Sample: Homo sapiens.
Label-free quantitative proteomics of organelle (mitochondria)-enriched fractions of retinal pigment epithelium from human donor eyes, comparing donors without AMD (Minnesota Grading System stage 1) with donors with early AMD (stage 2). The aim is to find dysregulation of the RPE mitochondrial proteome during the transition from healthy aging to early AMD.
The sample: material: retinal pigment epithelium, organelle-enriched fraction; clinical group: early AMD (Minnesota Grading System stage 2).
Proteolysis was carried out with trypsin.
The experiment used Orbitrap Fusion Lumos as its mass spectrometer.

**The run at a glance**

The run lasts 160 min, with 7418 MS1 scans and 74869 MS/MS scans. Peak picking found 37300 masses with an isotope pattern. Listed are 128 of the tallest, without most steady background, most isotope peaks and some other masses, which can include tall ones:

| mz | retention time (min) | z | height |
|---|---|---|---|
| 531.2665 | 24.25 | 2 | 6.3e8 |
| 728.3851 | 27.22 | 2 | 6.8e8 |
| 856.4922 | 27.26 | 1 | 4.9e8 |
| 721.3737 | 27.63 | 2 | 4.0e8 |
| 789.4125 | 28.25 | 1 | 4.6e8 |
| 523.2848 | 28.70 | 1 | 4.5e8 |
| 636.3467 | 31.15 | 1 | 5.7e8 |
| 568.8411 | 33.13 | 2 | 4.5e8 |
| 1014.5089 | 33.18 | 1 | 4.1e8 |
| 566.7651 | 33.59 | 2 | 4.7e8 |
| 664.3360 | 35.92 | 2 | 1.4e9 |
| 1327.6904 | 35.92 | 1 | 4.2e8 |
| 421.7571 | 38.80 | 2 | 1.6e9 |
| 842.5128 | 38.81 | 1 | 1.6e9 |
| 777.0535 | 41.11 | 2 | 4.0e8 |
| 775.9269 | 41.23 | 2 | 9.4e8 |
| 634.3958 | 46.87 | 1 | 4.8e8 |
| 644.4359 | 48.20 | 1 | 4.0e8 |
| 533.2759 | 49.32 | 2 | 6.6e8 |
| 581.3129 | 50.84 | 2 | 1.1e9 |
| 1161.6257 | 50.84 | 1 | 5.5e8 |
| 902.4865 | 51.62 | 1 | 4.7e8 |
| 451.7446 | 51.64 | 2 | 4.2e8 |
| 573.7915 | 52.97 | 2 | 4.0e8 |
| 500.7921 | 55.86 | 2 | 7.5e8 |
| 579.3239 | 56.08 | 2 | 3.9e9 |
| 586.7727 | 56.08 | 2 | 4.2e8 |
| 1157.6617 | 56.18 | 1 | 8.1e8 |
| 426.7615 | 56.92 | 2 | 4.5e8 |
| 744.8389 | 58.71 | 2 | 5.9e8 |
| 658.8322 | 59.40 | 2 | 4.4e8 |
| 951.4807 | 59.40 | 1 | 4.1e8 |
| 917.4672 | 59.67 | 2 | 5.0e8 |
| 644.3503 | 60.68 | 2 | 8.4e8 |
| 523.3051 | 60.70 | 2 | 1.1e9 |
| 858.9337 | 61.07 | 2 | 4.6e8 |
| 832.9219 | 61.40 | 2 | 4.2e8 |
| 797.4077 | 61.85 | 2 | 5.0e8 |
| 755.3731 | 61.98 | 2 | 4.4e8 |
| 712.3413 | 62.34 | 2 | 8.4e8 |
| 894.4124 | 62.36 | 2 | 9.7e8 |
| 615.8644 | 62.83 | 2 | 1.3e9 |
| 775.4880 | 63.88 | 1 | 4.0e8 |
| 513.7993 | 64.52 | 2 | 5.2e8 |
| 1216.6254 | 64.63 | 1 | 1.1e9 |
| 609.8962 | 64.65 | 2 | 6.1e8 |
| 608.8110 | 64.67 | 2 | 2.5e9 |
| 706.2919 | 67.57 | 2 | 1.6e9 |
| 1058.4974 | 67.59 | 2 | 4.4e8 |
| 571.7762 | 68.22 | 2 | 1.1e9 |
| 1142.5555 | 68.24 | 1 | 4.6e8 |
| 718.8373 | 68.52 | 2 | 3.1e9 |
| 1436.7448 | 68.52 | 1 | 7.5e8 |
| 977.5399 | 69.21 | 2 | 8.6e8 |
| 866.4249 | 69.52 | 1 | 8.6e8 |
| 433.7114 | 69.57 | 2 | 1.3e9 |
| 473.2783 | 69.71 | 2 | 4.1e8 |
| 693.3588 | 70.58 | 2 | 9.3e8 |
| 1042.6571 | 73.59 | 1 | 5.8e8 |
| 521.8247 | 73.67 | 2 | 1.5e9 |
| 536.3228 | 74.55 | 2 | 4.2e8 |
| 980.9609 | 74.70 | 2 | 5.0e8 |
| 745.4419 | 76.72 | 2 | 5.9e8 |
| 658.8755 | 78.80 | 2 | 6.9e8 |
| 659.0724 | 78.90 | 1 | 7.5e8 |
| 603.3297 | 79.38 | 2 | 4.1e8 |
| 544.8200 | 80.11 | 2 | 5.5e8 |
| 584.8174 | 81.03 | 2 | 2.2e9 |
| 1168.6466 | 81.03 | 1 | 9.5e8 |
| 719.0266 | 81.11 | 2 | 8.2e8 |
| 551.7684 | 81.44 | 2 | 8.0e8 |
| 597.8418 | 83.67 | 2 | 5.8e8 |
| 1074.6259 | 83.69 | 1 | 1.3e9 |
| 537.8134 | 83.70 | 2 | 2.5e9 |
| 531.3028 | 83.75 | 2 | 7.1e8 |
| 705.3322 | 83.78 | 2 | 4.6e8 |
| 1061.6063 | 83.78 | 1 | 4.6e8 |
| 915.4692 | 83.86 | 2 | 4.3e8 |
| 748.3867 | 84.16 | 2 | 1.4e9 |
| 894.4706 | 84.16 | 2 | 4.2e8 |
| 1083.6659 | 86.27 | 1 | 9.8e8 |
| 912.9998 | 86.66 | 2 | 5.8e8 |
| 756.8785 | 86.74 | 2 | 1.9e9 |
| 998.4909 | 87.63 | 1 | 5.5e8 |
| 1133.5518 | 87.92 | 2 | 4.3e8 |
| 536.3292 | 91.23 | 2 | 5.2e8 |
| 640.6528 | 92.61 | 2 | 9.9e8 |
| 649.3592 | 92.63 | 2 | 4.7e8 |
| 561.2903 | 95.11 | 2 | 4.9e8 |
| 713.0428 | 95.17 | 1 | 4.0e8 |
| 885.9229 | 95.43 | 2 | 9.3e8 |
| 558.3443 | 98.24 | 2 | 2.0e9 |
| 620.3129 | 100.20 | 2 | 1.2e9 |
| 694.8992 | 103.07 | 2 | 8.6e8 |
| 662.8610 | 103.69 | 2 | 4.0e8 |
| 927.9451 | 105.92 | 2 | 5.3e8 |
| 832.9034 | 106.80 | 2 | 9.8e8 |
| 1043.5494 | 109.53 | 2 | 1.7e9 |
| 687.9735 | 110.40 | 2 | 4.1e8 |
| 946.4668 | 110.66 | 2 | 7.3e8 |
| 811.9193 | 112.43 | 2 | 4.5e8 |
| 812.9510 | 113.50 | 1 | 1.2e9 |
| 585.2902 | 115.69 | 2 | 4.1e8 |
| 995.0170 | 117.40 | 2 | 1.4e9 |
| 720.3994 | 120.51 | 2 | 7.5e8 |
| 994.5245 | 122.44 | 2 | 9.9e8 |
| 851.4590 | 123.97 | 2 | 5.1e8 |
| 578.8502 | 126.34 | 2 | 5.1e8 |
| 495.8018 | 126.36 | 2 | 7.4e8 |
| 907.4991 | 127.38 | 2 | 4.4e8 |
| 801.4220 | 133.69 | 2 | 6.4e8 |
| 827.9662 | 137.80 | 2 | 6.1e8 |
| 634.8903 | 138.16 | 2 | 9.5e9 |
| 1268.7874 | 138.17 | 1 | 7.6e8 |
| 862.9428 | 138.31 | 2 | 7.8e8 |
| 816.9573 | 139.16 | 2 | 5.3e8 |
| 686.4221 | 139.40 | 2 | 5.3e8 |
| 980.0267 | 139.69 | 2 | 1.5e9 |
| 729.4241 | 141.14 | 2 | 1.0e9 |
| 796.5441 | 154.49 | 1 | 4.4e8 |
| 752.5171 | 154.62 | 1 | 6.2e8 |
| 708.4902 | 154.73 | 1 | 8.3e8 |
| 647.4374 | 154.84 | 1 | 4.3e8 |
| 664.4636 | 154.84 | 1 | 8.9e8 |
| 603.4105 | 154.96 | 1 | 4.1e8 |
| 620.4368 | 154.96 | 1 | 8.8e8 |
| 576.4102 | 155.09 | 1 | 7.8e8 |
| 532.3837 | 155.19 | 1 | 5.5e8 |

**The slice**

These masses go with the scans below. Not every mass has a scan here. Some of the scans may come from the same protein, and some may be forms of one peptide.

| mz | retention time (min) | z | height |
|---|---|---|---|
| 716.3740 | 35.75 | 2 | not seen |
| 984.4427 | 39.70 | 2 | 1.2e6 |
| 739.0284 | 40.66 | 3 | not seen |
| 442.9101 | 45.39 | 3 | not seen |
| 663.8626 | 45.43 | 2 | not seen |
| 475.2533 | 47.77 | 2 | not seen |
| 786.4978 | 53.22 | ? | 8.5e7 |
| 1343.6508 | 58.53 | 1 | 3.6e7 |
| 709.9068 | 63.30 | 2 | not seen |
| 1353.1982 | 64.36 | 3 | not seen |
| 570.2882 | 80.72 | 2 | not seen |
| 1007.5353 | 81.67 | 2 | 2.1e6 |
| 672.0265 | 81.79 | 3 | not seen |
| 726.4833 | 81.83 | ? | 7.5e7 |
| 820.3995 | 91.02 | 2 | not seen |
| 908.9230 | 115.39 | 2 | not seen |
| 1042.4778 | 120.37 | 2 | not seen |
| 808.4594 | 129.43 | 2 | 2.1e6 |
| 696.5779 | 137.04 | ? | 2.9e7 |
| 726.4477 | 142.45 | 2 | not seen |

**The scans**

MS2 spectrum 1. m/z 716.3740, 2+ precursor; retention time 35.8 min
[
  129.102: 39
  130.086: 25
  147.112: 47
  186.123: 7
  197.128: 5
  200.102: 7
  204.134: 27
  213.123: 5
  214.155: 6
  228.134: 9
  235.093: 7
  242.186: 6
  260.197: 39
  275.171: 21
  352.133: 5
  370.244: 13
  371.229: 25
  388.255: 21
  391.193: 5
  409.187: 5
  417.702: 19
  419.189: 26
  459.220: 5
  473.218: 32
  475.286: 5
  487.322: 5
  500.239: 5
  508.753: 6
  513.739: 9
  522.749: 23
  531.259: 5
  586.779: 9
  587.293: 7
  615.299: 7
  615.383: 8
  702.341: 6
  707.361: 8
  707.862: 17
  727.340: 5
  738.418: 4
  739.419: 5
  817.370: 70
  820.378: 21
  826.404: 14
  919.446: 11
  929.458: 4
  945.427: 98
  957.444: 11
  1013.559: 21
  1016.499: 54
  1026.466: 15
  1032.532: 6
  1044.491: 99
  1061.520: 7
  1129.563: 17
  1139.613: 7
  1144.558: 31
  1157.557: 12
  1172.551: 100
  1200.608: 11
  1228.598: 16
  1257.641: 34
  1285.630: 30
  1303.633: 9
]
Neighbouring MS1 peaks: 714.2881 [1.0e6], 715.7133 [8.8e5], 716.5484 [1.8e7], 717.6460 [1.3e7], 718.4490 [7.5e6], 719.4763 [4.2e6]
Interpreted peaks: y1 (147.112), y2 (260.197), y3 (388.255), y4 (487.322), y5 (615.383), y9 (1013.559), b3 (419.189), b6 (702.341), b7 (817.370), b7^2+ (409.187), b8 (945.427), b8^2+ (473.218), b9 (1044.491), b9^2+ (522.749), b10 (1172.551), b10^2+ (586.779), b11 (1285.630), y1-H2O (129.102), y1-NH3 (130.086), y2-H2O (242.186), y3-H2O (370.244), y3-NH3 (371.229), b9-H2O^2+ (513.739), a2 (235.093), a3 (391.193), a9 (1016.499), a10 (1144.558), a11 (1257.641), precursor-H2O^2+ (707.361), precursor-NH3^2+ (707.862), int. PV (197.128), int. QV (228.134)
Rank 1: MMRPVSDQVQIK 99%
From: PAT complex subunit CCDC47 (CCDC47, Q96A33)

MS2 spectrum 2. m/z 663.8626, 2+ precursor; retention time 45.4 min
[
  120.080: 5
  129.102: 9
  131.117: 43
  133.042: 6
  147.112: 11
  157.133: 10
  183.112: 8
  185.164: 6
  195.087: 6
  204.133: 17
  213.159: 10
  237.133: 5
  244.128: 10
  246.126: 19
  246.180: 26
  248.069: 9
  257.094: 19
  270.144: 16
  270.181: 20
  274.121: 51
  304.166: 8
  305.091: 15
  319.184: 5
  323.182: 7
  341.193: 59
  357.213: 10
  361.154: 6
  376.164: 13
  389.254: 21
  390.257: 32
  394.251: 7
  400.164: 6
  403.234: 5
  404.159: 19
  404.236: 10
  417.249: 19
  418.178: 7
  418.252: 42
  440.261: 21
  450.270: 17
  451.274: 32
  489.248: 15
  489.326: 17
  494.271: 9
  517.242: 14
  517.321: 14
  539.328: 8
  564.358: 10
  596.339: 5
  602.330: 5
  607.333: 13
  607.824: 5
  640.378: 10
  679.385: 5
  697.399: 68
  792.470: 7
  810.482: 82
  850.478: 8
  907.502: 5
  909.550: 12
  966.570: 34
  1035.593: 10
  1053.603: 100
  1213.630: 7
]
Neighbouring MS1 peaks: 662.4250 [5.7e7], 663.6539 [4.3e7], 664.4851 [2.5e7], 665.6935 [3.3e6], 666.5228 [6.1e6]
Interpreted peaks: y1 (147.112), y2 (204.133), y3 (341.193), y4 (440.261), y5 (539.328), y6 (640.378), y7 (697.399), y8 (810.482), y9 (909.550), y10 (966.570), y11 (1053.603), y12 (1213.630), b2 (274.121), b3 (361.154), b4 (418.178), b5 (517.242), y1-H2O (129.102), y3-H2O (323.182), y7-H2O (679.385), y8-H2O (792.470), y11-H2O (1035.593), b4-H2O (400.164), a2 (246.126), a5 (489.248), int. VL-CO (185.164), int. HG (195.087), int. VL (213.159), int. VH (237.133), int. SGV (244.128), int. C(cam)S (248.069), int. GVL (270.181), int. C(cam)SG (305.091), int. SGVL (357.213), int. C(cam)SGV (404.159), immonium C(cam) (133.042)
Rank 1: LC(cam)SGVLGTVVHGK 99%
From: Mitochondrial carrier homolog 2 (MTCH2, Q9Y6C9)

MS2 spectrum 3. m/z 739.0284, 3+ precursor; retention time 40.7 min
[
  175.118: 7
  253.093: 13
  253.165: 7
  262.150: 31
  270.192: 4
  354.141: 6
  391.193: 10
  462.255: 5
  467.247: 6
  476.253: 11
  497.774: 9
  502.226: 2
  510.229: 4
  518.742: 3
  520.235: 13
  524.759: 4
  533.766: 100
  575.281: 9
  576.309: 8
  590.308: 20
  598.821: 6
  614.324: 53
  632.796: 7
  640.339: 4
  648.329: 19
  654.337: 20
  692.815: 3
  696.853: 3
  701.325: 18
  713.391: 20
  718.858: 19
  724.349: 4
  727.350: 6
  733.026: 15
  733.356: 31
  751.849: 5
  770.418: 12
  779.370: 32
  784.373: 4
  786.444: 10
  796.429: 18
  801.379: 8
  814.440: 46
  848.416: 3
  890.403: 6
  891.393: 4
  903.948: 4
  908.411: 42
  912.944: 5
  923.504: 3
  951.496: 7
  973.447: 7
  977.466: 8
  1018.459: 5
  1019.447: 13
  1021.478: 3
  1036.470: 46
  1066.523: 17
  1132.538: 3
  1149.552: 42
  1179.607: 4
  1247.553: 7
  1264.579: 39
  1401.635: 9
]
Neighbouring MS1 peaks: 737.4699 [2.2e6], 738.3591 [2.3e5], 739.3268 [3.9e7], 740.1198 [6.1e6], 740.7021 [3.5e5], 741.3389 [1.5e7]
Interpreted peaks: y1 (175.118), y2 (262.150), y3 (391.193), y4 (520.235), y5 (648.329), y6 (779.370), y7 (908.411), y8 (1036.470), y8^2+ (518.742), y9 (1149.552), y9^2+ (575.281), y10 (1264.579), y10^2+ (632.796), y11 (1401.635), y11^2+ (701.325), y12^2+ (751.849), y13^2+ (801.379), y17^2+ (973.447), b2 (270.192), b6 (614.324), b7 (713.391), b8 (814.440), b9 (951.496), b9^2+ (476.253), b10 (1066.523), b10^2+ (533.766), b11 (1179.607), b11^2+ (590.308), b12^2+ (654.337), b13^2+ (718.858), b14^2+ (784.373), b16^2+ (912.944), b17^2+ (977.466), y4-H2O (502.226), y7-H2O (890.403), y7-NH3 (891.393), y8-H2O (1018.459), y8-NH3 (1019.447), y8-NH3^2+ (510.229), y10-NH3 (1247.553), y11-NH3^2+ (692.815), b2-NH3 (253.165), b8-H2O (796.429), b9-H2O^2+ (467.247), b10-H2O^2+ (524.759), b16-H2O^2+ (903.948), a8 (786.444), a9 (923.504), precursor-H2O^3+ (733.026), precursor-NH3^3+ (733.356), int. HD (253.093), int. THD (354.141)
Rank 1: LRGTADVTHDLQEMKEESR 99%
From: Solute carrier family 2, facilitated glucose transporter member 1 (SLC2A1, P11166)

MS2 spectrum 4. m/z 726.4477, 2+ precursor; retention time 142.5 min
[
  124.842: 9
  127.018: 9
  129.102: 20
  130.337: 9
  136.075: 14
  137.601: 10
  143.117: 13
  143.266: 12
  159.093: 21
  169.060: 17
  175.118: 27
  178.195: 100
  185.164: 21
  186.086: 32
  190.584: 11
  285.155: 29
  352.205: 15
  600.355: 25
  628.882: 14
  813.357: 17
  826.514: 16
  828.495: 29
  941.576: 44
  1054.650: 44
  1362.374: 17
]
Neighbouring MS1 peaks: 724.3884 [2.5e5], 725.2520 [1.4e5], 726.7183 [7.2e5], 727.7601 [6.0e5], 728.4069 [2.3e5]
Interpreted peaks: y1 (175.118), y7 (828.495), y8 (941.576), y9 (1054.650), b2 (186.086), b3 (285.155), b2-NH3 (169.060)
Rank 1: GQVLILLVEQALR 99%
From: NBAS subunit of NRZ tethering complex (NBAS, A2RRP1)

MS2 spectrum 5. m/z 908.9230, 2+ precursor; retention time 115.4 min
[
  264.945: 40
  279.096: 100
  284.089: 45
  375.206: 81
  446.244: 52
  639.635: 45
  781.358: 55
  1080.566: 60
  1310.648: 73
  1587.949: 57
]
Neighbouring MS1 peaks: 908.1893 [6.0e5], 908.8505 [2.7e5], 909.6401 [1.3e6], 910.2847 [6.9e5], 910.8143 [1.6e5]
Interpreted peaks: y3 (375.206), y4 (446.244), y9 (1080.566), y11 (1310.648), b2 (279.096)
Rank 1: YDVETETWTFVAPMK 90%
From: Kelch-like ECH-associated protein 1 (KEAP1, Q14145)

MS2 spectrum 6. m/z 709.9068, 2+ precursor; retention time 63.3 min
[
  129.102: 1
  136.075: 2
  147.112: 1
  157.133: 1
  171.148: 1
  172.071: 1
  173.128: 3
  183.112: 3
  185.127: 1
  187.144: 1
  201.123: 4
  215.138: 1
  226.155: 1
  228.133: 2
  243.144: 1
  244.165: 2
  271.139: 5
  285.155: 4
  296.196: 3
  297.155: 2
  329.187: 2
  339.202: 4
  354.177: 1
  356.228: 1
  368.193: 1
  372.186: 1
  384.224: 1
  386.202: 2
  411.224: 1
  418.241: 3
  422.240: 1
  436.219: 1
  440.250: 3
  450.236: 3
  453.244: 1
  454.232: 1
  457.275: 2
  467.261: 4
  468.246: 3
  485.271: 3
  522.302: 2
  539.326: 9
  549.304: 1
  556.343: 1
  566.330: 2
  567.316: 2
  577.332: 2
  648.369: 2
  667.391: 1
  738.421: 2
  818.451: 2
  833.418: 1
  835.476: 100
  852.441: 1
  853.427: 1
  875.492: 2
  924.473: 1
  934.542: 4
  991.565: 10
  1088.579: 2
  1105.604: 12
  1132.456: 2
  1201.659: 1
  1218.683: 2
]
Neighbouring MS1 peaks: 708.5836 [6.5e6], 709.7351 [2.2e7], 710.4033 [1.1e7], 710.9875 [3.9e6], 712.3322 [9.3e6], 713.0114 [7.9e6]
Interpreted peaks: y3 (329.187), y5 (539.326), y6 (667.391), y7 (738.421), y8 (835.476), y8^2+ (418.241), y9 (934.542), y10 (991.565), y11 (1105.604), y12 (1218.683), b2 (201.123), b5 (485.271), y5-NH3 (522.302), y8-NH3 (818.451), y11-NH3 (1088.579), y12-NH3 (1201.659), b2-H2O (183.112), b3-H2O (296.196), b4-NH3 (411.224), b5-H2O (467.261), b5-NH3 (468.246), b6-H2O (566.330), b6-NH3 (567.316), a2 (173.128), a5 (457.275), int. NG (172.071), int. TL-CO (187.144), int. TL (215.138), int. LN (228.133), int. NGV (271.139), int. LNG (285.155), int. PAQ (297.155), int. QPL (339.202), int. NGVP (368.193), int. LNGV (384.224), int. TLNG (386.202)
Rank 1: VTLNGVPAQPLGPR 99%
From: Intercellular adhesion molecule 1 (ICAM1, P05362)

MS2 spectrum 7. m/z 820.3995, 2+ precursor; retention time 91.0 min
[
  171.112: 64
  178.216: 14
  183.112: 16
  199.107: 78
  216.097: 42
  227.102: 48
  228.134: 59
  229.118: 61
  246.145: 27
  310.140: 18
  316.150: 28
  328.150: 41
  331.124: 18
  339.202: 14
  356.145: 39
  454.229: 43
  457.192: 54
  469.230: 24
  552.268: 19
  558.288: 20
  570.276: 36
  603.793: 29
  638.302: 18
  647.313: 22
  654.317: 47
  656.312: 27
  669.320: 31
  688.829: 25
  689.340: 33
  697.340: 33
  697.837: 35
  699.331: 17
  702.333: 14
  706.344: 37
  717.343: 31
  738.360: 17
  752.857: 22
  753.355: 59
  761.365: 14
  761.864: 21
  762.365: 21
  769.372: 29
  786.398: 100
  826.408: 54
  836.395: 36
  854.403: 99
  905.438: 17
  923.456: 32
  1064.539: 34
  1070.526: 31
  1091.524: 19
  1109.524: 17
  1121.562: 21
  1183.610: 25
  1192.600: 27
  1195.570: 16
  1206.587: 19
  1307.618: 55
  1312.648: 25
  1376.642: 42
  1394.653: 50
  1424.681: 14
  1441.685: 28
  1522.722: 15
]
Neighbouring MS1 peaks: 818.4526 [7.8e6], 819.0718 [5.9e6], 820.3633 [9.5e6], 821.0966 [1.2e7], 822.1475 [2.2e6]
Interpreted peaks: y2 (246.145), y7 (689.340), y8 (786.398), y9 (923.456), y10 (1070.526), y11 (1183.610), y12 (1312.648), y13 (1441.685), b2 (199.107), b3 (328.150), b4 (457.192), b5 (570.276), b6 (717.343), b7 (854.403), b9 (1064.539), b10 (1121.562), b11 (1192.600), b12 (1307.618), b12^2+ (654.317), b13 (1394.653), b13^2+ (697.837), b14 (1522.722), b14^2+ (761.864), y2-H2O (228.134), y2-NH3 (229.118), y3-NH3 (316.150), y8-NH3 (769.372), y9-H2O (905.438), y14-NH3^2+ (761.365), b3-H2O (310.140), b5-H2O (552.268), b6-H2O (699.331), b7-H2O (836.395), b13-H2O (1376.642), b13-H2O^2+ (688.829), b14-H2O^2+ (752.857), b14-NH3^2+ (753.355), a2 (171.112), a7 (826.408), int. SQ (216.097), int. PE (227.102), int. DSQ (331.124), int. PLGA (339.202), int. PEE (356.145), int. PLGAD (454.229), int. PEEL (469.230), b14^2+ M+1 (762.365)
Rank 1: TPEELFHPLGADSQV 98%
From: Solute carrier family 2, facilitated glucose transporter member 1 (SLC2A1, P11166)

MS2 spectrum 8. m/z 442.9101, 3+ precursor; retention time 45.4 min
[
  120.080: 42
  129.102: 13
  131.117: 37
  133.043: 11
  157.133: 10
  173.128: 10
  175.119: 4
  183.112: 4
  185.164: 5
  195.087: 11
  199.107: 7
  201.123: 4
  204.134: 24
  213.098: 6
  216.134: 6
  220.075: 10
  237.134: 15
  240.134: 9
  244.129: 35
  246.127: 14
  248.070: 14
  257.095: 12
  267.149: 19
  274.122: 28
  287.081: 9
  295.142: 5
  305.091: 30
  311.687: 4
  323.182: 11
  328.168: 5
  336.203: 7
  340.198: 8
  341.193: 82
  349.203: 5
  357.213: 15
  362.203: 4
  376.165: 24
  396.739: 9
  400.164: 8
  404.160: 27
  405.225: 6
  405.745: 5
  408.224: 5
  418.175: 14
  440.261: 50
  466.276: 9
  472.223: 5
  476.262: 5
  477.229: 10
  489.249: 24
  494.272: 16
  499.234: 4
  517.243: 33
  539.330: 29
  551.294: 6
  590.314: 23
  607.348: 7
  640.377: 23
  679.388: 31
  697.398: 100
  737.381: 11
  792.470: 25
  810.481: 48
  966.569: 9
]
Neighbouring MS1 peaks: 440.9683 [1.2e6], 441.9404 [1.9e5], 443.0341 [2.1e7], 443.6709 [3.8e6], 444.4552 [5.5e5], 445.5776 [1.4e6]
The same neutral mass as scan 2, at another charge and at about the same time. Shared peaks include that scan's y2, y3, y4, y5, y6, y7, y8 and y10.
Interpreted peaks: y2 (204.134), y3 (341.193), y4 (440.261), y5 (539.330), y6 (640.377), y7 (697.398), y7^2+ (349.203), y8 (810.481), y8^2+ (405.745), y10 (966.569), b2 (274.122), b4 (418.175), b5 (517.243), y1-H2O (129.102), y3-H2O (323.182), y6-H2O^2+ (311.687), y7-H2O (679.388), y7-H2O^2+ (340.198), y8-H2O (792.470), y8-H2O^2+ (396.739), b4-H2O (400.164), b5-H2O (499.234), a2 (246.127), a5 (489.249), int. TV-CO (173.128), int. TV-H2O (183.112), int. HG (195.087), int. TV (201.123), int. C(cam)S-CO (220.075), int. VH (237.134), int. SGV (244.129), int. C(cam)S (248.070), int. C(cam)SG-H2O (287.081), int. C(cam)SG (305.091), int. VVH (336.203), int. SGVL (357.213), int. C(cam)SGV (404.160), immonium C(cam) (133.043)
Rank 1: LC(cam)SGVLGTVVHGK 99%
From: Mitochondrial carrier homolog 2 (MTCH2, Q9Y6C9)
Probable co-eluting peptide: FFIDQSK/2 at m/z 442.73, with b2 (295.142), y3 (362.203), y4 (477.229), y5 (590.314), y6 (737.381)

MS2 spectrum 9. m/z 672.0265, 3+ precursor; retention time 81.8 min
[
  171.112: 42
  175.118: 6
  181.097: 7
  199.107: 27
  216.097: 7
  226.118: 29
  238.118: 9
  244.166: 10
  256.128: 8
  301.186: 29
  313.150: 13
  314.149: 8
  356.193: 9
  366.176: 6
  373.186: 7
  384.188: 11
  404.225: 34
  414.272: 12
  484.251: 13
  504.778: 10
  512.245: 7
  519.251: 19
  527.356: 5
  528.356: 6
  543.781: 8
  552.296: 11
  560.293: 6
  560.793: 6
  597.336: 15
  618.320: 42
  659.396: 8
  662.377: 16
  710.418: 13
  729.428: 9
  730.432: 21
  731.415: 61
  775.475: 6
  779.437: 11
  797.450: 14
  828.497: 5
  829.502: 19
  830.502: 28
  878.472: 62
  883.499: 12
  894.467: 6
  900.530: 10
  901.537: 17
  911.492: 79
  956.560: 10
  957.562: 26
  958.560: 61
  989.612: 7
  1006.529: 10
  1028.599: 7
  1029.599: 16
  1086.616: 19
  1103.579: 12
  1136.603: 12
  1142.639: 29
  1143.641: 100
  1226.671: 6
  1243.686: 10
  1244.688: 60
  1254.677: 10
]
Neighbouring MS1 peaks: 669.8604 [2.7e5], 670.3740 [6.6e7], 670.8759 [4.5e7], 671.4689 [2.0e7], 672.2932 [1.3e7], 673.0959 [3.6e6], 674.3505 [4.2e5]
Interpreted peaks: y1 (175.118), y4 (404.225), y5 (519.251), y6 (618.320), y8 (878.472), y9 (1006.529), y10 (1103.579), y10^2+ (552.296), b4 (484.251), b5 (597.336), b6 (710.418), b7 (797.450), b8 (911.492), b9^2+ (504.778), b10 (1136.603), y10-NH3^2+ (543.781), b7-H2O (779.437), b8-NH3 (894.467), b10-NH3^2+ (560.293), a8 (883.499), int. PQF (373.186), b10-NH3^2+ M+1 (560.793)
Rank 1: RPTELLSNPQFIVDGATR 99%
From: Calpain-1 catalytic subunit (CAPN1, P07384)

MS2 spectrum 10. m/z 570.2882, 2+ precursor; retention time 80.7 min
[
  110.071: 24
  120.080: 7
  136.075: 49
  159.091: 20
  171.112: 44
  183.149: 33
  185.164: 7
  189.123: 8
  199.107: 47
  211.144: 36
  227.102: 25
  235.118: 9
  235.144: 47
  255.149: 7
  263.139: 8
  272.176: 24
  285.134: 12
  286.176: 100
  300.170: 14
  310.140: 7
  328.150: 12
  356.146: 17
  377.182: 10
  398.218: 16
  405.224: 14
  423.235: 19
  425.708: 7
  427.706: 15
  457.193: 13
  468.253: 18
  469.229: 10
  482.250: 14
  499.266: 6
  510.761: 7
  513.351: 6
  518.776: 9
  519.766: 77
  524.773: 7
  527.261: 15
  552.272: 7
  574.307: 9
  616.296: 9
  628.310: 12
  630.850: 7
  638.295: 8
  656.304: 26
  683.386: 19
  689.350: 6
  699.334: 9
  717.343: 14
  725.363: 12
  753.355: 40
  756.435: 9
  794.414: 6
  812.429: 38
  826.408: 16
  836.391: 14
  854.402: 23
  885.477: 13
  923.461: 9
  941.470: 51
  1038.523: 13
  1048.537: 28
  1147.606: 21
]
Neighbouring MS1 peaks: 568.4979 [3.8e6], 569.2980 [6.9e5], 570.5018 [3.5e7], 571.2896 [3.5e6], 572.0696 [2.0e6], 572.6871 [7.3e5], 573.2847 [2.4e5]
Compared with scan 7, the neutral mass is about 500.22 Da lighter. The peaks in common include scan 7's b2, b3, b4, b6 and b7. Moved by the same mass: that scan's y7 to 189.123 (y2 here), y8 to 286.176 (y3 here), y9 to 423.235 (y4 here), y11 to 683.386 (y6 here), y12 to 812.429 (y7 here).
Interpreted peaks: y2 (189.123), y3 (286.176), y4 (423.235), y6 (683.386), y7 (812.429), y8 (941.470), y9 (1038.523), y9^2+ (519.766), b2 (199.107), b3 (328.150), b4 (457.193), b6 (717.343), b7 (854.402), b7^2+ (427.706), y4-H2O (405.224), y7-H2O (794.414), y8-H2O (923.461), y9-H2O^2+ (510.761), b3-H2O (310.140), b6-H2O (699.334), b7-H2O (836.391), a2 (171.112), a6 (689.350), a7 (826.408), int. PL-CO (183.149), int. PL (211.144), int. PE (227.102), int. HP (235.118), int. FH (285.134), int. PEE (356.146), int. LFH (398.218), int. PEEL (469.229), int. ELFH (527.261), int. PEELF (616.296), int. PEELFH (753.355), immonium H (110.071), immonium F (120.080)
Rank 1: TPEELFHPLG 99%
From: Solute carrier family 2, facilitated glucose transporter member 1 (SLC2A1, P11166)

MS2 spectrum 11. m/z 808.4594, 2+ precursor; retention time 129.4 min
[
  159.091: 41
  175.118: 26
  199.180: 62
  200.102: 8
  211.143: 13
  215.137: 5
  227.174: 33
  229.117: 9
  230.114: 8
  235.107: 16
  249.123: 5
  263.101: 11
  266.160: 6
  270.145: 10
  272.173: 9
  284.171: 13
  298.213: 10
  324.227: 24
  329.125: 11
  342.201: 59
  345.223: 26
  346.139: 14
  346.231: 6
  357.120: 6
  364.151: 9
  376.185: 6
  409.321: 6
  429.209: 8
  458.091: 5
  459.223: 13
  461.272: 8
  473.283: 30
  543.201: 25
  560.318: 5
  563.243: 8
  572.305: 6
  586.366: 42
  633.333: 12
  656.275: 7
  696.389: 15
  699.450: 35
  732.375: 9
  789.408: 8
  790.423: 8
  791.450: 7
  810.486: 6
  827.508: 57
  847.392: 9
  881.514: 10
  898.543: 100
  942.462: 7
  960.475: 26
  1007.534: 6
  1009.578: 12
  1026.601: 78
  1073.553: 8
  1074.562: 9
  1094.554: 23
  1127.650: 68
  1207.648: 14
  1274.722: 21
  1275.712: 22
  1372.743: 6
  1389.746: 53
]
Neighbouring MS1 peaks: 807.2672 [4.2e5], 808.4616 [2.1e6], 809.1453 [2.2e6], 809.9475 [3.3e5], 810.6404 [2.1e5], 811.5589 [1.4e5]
Interpreted peaks: y1 (175.118), y3 (345.223), y4 (473.283), y5 (586.366), y6 (699.450), y7 (827.508), y8 (898.543), y9 (1026.601), y10 (1127.650), y11 (1274.722), y12 (1389.746), b2 (227.174), b3 (342.201), b7 (789.408), y7-NH3 (810.486), y8-NH3 (881.514), y9-NH3 (1009.578), b5-H2O (572.305), a2 (199.180), int. QA (200.102), int. LD (229.117), int. TQ (230.114), int. DF-CO (235.107), int. FT (249.123), int. DF (263.101), int. DFT-H2O (346.139), int. DFT (364.151), int. LDF (376.185), int. TQAQ (429.209)
Rank 1: LLDFTQAQILQGLR 99%
From: NBAS subunit of NRZ tethering complex (NBAS, A2RRP1)

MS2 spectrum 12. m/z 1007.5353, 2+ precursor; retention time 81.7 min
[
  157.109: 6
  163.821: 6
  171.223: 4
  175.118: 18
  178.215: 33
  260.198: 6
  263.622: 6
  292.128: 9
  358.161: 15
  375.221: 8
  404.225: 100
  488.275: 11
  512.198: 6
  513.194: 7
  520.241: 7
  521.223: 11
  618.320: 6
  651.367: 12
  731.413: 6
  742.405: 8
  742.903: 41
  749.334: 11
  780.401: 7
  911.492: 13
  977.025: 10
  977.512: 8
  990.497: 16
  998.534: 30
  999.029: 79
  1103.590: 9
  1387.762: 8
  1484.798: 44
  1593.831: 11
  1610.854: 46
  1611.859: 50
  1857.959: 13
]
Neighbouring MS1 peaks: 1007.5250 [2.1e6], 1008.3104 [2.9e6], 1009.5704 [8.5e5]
The same neutral mass as scan 9, at another charge and at about the same time. The peaks in common include that scan's b8, y1, y4, y6 and y10.
Interpreted peaks: y1 (175.118), y4 (404.225), y6 (618.320), y7 (731.413), y10 (1103.590), y17 (1857.959), b8 (911.492), b14 (1610.854), y1-H2O (157.109), b14-NH3 (1593.831), precursor-H2O^2+ (998.534), precursor-NH3^2+ (999.029), b14 M+1 (1611.859)
Rank 1: RPTELLSNPQFIVDGATR 90%
From: Calpain-1 catalytic subunit (CAPN1, P07384)

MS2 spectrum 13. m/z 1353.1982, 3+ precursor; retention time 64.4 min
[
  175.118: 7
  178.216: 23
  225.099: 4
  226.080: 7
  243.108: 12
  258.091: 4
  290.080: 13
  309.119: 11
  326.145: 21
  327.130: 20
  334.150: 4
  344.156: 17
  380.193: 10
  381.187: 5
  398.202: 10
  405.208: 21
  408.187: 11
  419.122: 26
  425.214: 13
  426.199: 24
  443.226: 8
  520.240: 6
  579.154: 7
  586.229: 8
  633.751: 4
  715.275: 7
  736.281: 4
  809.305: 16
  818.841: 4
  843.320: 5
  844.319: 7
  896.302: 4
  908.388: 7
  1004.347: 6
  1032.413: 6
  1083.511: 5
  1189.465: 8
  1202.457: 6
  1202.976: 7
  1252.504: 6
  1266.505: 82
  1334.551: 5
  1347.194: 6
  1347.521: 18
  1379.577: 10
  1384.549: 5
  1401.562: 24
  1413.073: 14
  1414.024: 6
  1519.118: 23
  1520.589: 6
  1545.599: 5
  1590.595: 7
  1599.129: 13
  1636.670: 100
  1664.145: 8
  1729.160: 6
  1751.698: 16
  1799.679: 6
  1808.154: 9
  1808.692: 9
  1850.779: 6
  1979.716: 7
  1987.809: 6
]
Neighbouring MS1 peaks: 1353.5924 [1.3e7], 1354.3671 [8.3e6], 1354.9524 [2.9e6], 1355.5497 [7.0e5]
Interpreted peaks: y1 (175.118), y3 (405.208), y4 (520.240), y6 (809.305), y7 (908.388), y10 (1266.505), y10^2+ (633.751), y11 (1379.577), y13 (1636.670), y13^2+ (818.841), y14 (1751.698), y15 (1850.779), y16 (1987.809), y21^2+ (1252.504), y23^2+ (1384.549), y24^2+ (1413.073), y26^2+ (1519.118), y27^2+ (1599.129), b2 (243.108), b3 (344.156), b4 (443.226), y27-NH3^2+ (1590.595), y30-NH3^2+ (1799.679), b2-H2O (225.099), b2-NH3 (226.080), b3-H2O (326.145), b3-NH3 (327.130), b4-H2O (425.214), b4-NH3 (426.199), b5-NH3 (586.229), b6-NH3 (715.275), b7-H2O (843.320), b7-NH3 (844.319), b8-NH3 (1004.347), b21-H2O^2+ (1202.457), precursor-H2O^3+ (1347.194), precursor-NH3^3+ (1347.521), int. C(cam)P (258.091), int. C(cam)E (290.080), int. C(cam)EE (419.122), int. C(cam)EEC(cam) (579.154)
Rank 1: QNTVC(cam)EEC(cam)PDGTYSDEANHVDPC(cam)LPC(cam)TVC(cam)EDTER 99%
From: Tumor necrosis factor receptor superfamily member 16 (NGFR, P08138)

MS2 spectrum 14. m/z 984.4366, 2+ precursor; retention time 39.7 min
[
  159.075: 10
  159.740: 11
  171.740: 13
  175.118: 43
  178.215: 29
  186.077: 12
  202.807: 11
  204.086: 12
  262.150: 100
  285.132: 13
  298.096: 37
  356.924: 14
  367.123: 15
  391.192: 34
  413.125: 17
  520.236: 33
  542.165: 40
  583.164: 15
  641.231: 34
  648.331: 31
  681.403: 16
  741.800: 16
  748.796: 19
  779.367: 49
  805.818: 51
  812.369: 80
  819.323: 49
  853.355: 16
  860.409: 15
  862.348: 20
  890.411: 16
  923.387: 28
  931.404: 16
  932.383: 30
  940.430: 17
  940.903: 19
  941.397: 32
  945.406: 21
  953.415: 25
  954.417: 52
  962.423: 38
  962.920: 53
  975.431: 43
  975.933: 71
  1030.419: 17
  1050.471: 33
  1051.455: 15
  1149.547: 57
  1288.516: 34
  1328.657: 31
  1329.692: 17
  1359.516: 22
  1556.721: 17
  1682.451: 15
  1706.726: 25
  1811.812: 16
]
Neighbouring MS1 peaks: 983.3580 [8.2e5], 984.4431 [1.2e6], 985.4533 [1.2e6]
Compared with scan 3, the neutral mass is about 247.20 Da lighter. Shared peaks include that scan's y1, y2, y3, y4, y5, y6 and y9. Shifted by that mass: that scan's b6 to 367.123 (b4 here), b10 to 819.323 (b8 here).
Interpreted peaks: y1 (175.118), y2 (262.150), y3 (391.192), y4 (520.236), y5 (648.331), y6 (779.367), y9 (1149.547), b2 (159.075), b4 (367.123), b8 (819.323), b15 (1706.726), y7-H2O (890.411), precursor-H2O^2+ (975.431), precursor-NH3^2+ (975.933)
Rank 1: GTADVTHDLQEMKEESR + a sodium ion in place of a proton (+21.982 Da) (site open) 90%
From: Solute carrier family 2, facilitated glucose transporter member 1 (SLC2A1, P11166)

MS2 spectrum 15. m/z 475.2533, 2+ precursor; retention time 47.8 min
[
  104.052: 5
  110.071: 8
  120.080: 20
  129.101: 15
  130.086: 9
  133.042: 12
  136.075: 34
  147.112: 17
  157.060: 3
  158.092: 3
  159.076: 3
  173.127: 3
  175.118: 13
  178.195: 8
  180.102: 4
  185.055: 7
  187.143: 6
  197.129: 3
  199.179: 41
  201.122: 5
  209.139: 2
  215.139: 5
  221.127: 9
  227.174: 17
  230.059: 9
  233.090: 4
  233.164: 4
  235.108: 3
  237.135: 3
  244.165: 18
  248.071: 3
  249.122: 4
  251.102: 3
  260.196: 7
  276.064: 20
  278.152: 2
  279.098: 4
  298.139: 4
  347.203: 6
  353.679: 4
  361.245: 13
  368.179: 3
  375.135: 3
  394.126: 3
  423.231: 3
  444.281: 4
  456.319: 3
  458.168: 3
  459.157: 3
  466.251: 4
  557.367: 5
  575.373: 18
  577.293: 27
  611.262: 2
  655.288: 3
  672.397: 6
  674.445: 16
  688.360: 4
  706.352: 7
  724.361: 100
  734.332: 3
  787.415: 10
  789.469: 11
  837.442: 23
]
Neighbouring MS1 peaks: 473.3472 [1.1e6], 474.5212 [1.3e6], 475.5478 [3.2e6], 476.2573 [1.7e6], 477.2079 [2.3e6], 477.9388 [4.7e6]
Interpreted peaks: y1 (147.112), y2 (260.196), y3 (361.245), y5 (575.373), y6 (674.445), y7 (789.469), b2 (276.064), b3 (375.135), y1-H2O (129.101), y1-NH3 (130.086), y4-H2O (456.319), y5-H2O (557.367), b4-H2O (458.168), a1 (133.042), a2 (248.071), precursor-H2O^2+ (466.251)
Rank 1: C(cam)DVTLTLK 99%
From: NBAS subunit of NRZ tethering complex (NBAS, A2RRP1)
Probable co-eluting peptide: ILFTEATR/2 at m/z 475.77, with y1 (175.118), b2 (227.174), y3 (347.203), y5 (577.293), y6 (724.361), y7 (837.442)

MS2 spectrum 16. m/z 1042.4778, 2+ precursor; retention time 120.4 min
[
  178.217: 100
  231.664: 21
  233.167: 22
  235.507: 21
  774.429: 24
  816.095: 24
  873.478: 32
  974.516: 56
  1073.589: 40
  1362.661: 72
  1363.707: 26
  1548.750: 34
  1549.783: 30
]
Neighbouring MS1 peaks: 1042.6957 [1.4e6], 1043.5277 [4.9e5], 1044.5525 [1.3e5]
Interpreted peaks: y8 (873.478), y9 (974.516), y10 (1073.589), y12 (1362.661), y13 (1548.750)
Rank 1: WGEYWC(cam)EVTVNGLDTVR 90%
From: Large ribosomal subunit protein bL9m (MRPL9, Q9BYD2)

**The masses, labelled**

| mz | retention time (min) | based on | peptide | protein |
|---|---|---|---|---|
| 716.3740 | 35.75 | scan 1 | MMRPVSDQVQIK | CCDC47 |
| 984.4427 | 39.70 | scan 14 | GTADVTHDLQEMKEESR, carrying a sodium ion in place of a proton (+21.982 Da) at an undetermined site | SLC2A1 |
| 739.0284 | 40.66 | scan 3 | LRGTADVTHDLQEMKEESR | SLC2A1 |
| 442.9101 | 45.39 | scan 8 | LC(cam)SGVLGTVVHGK | MTCH2 |
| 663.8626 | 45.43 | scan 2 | LC(cam)SGVLGTVVHGK | MTCH2 |
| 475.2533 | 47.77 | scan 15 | C(cam)DVTLTLK | NBAS |
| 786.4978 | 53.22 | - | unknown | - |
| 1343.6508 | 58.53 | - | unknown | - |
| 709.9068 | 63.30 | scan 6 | VTLNGVPAQPLGPR | ICAM1 |
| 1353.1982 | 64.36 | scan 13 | QNTVC(cam)EEC(cam)PDGTYSDEANHVDPC(cam)LPC(cam)TVC(cam)EDTER | NGFR |
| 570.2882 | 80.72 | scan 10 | TPEELFHPLG | SLC2A1 |
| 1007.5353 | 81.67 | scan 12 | RPTELLSNPQFIVDGATR | CAPN1 |
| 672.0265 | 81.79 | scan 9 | RPTELLSNPQFIVDGATR | CAPN1 |
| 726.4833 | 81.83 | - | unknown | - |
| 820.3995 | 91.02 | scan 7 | TPEELFHPLGADSQV | SLC2A1 |
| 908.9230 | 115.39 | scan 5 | YDVETETWTFVAPMK | KEAP1 |
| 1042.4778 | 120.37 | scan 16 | WGEYWC(cam)EVTVNGLDTVR | MRPL9 |
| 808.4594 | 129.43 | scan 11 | LLDFTQAQILQGLR | NBAS |
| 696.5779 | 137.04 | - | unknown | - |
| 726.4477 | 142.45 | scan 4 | GQVLILLVEQALR | NBAS |

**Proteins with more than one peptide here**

- Scans 3, 7, 10 and 14: 4 peptides of Solute carrier family 2, facilitated glucose transporter member 1 (SLC2A1, P11166). These scans cover residues 231-249 and 478-492 of its 492 residues.
- Scans 4, 11 and 15: 3 peptides of NBAS subunit of NRZ tethering complex (NBAS, A2RRP1). These scans cover residues 897-904, 1281-1293 and 1639-1652 of its 2371 residues.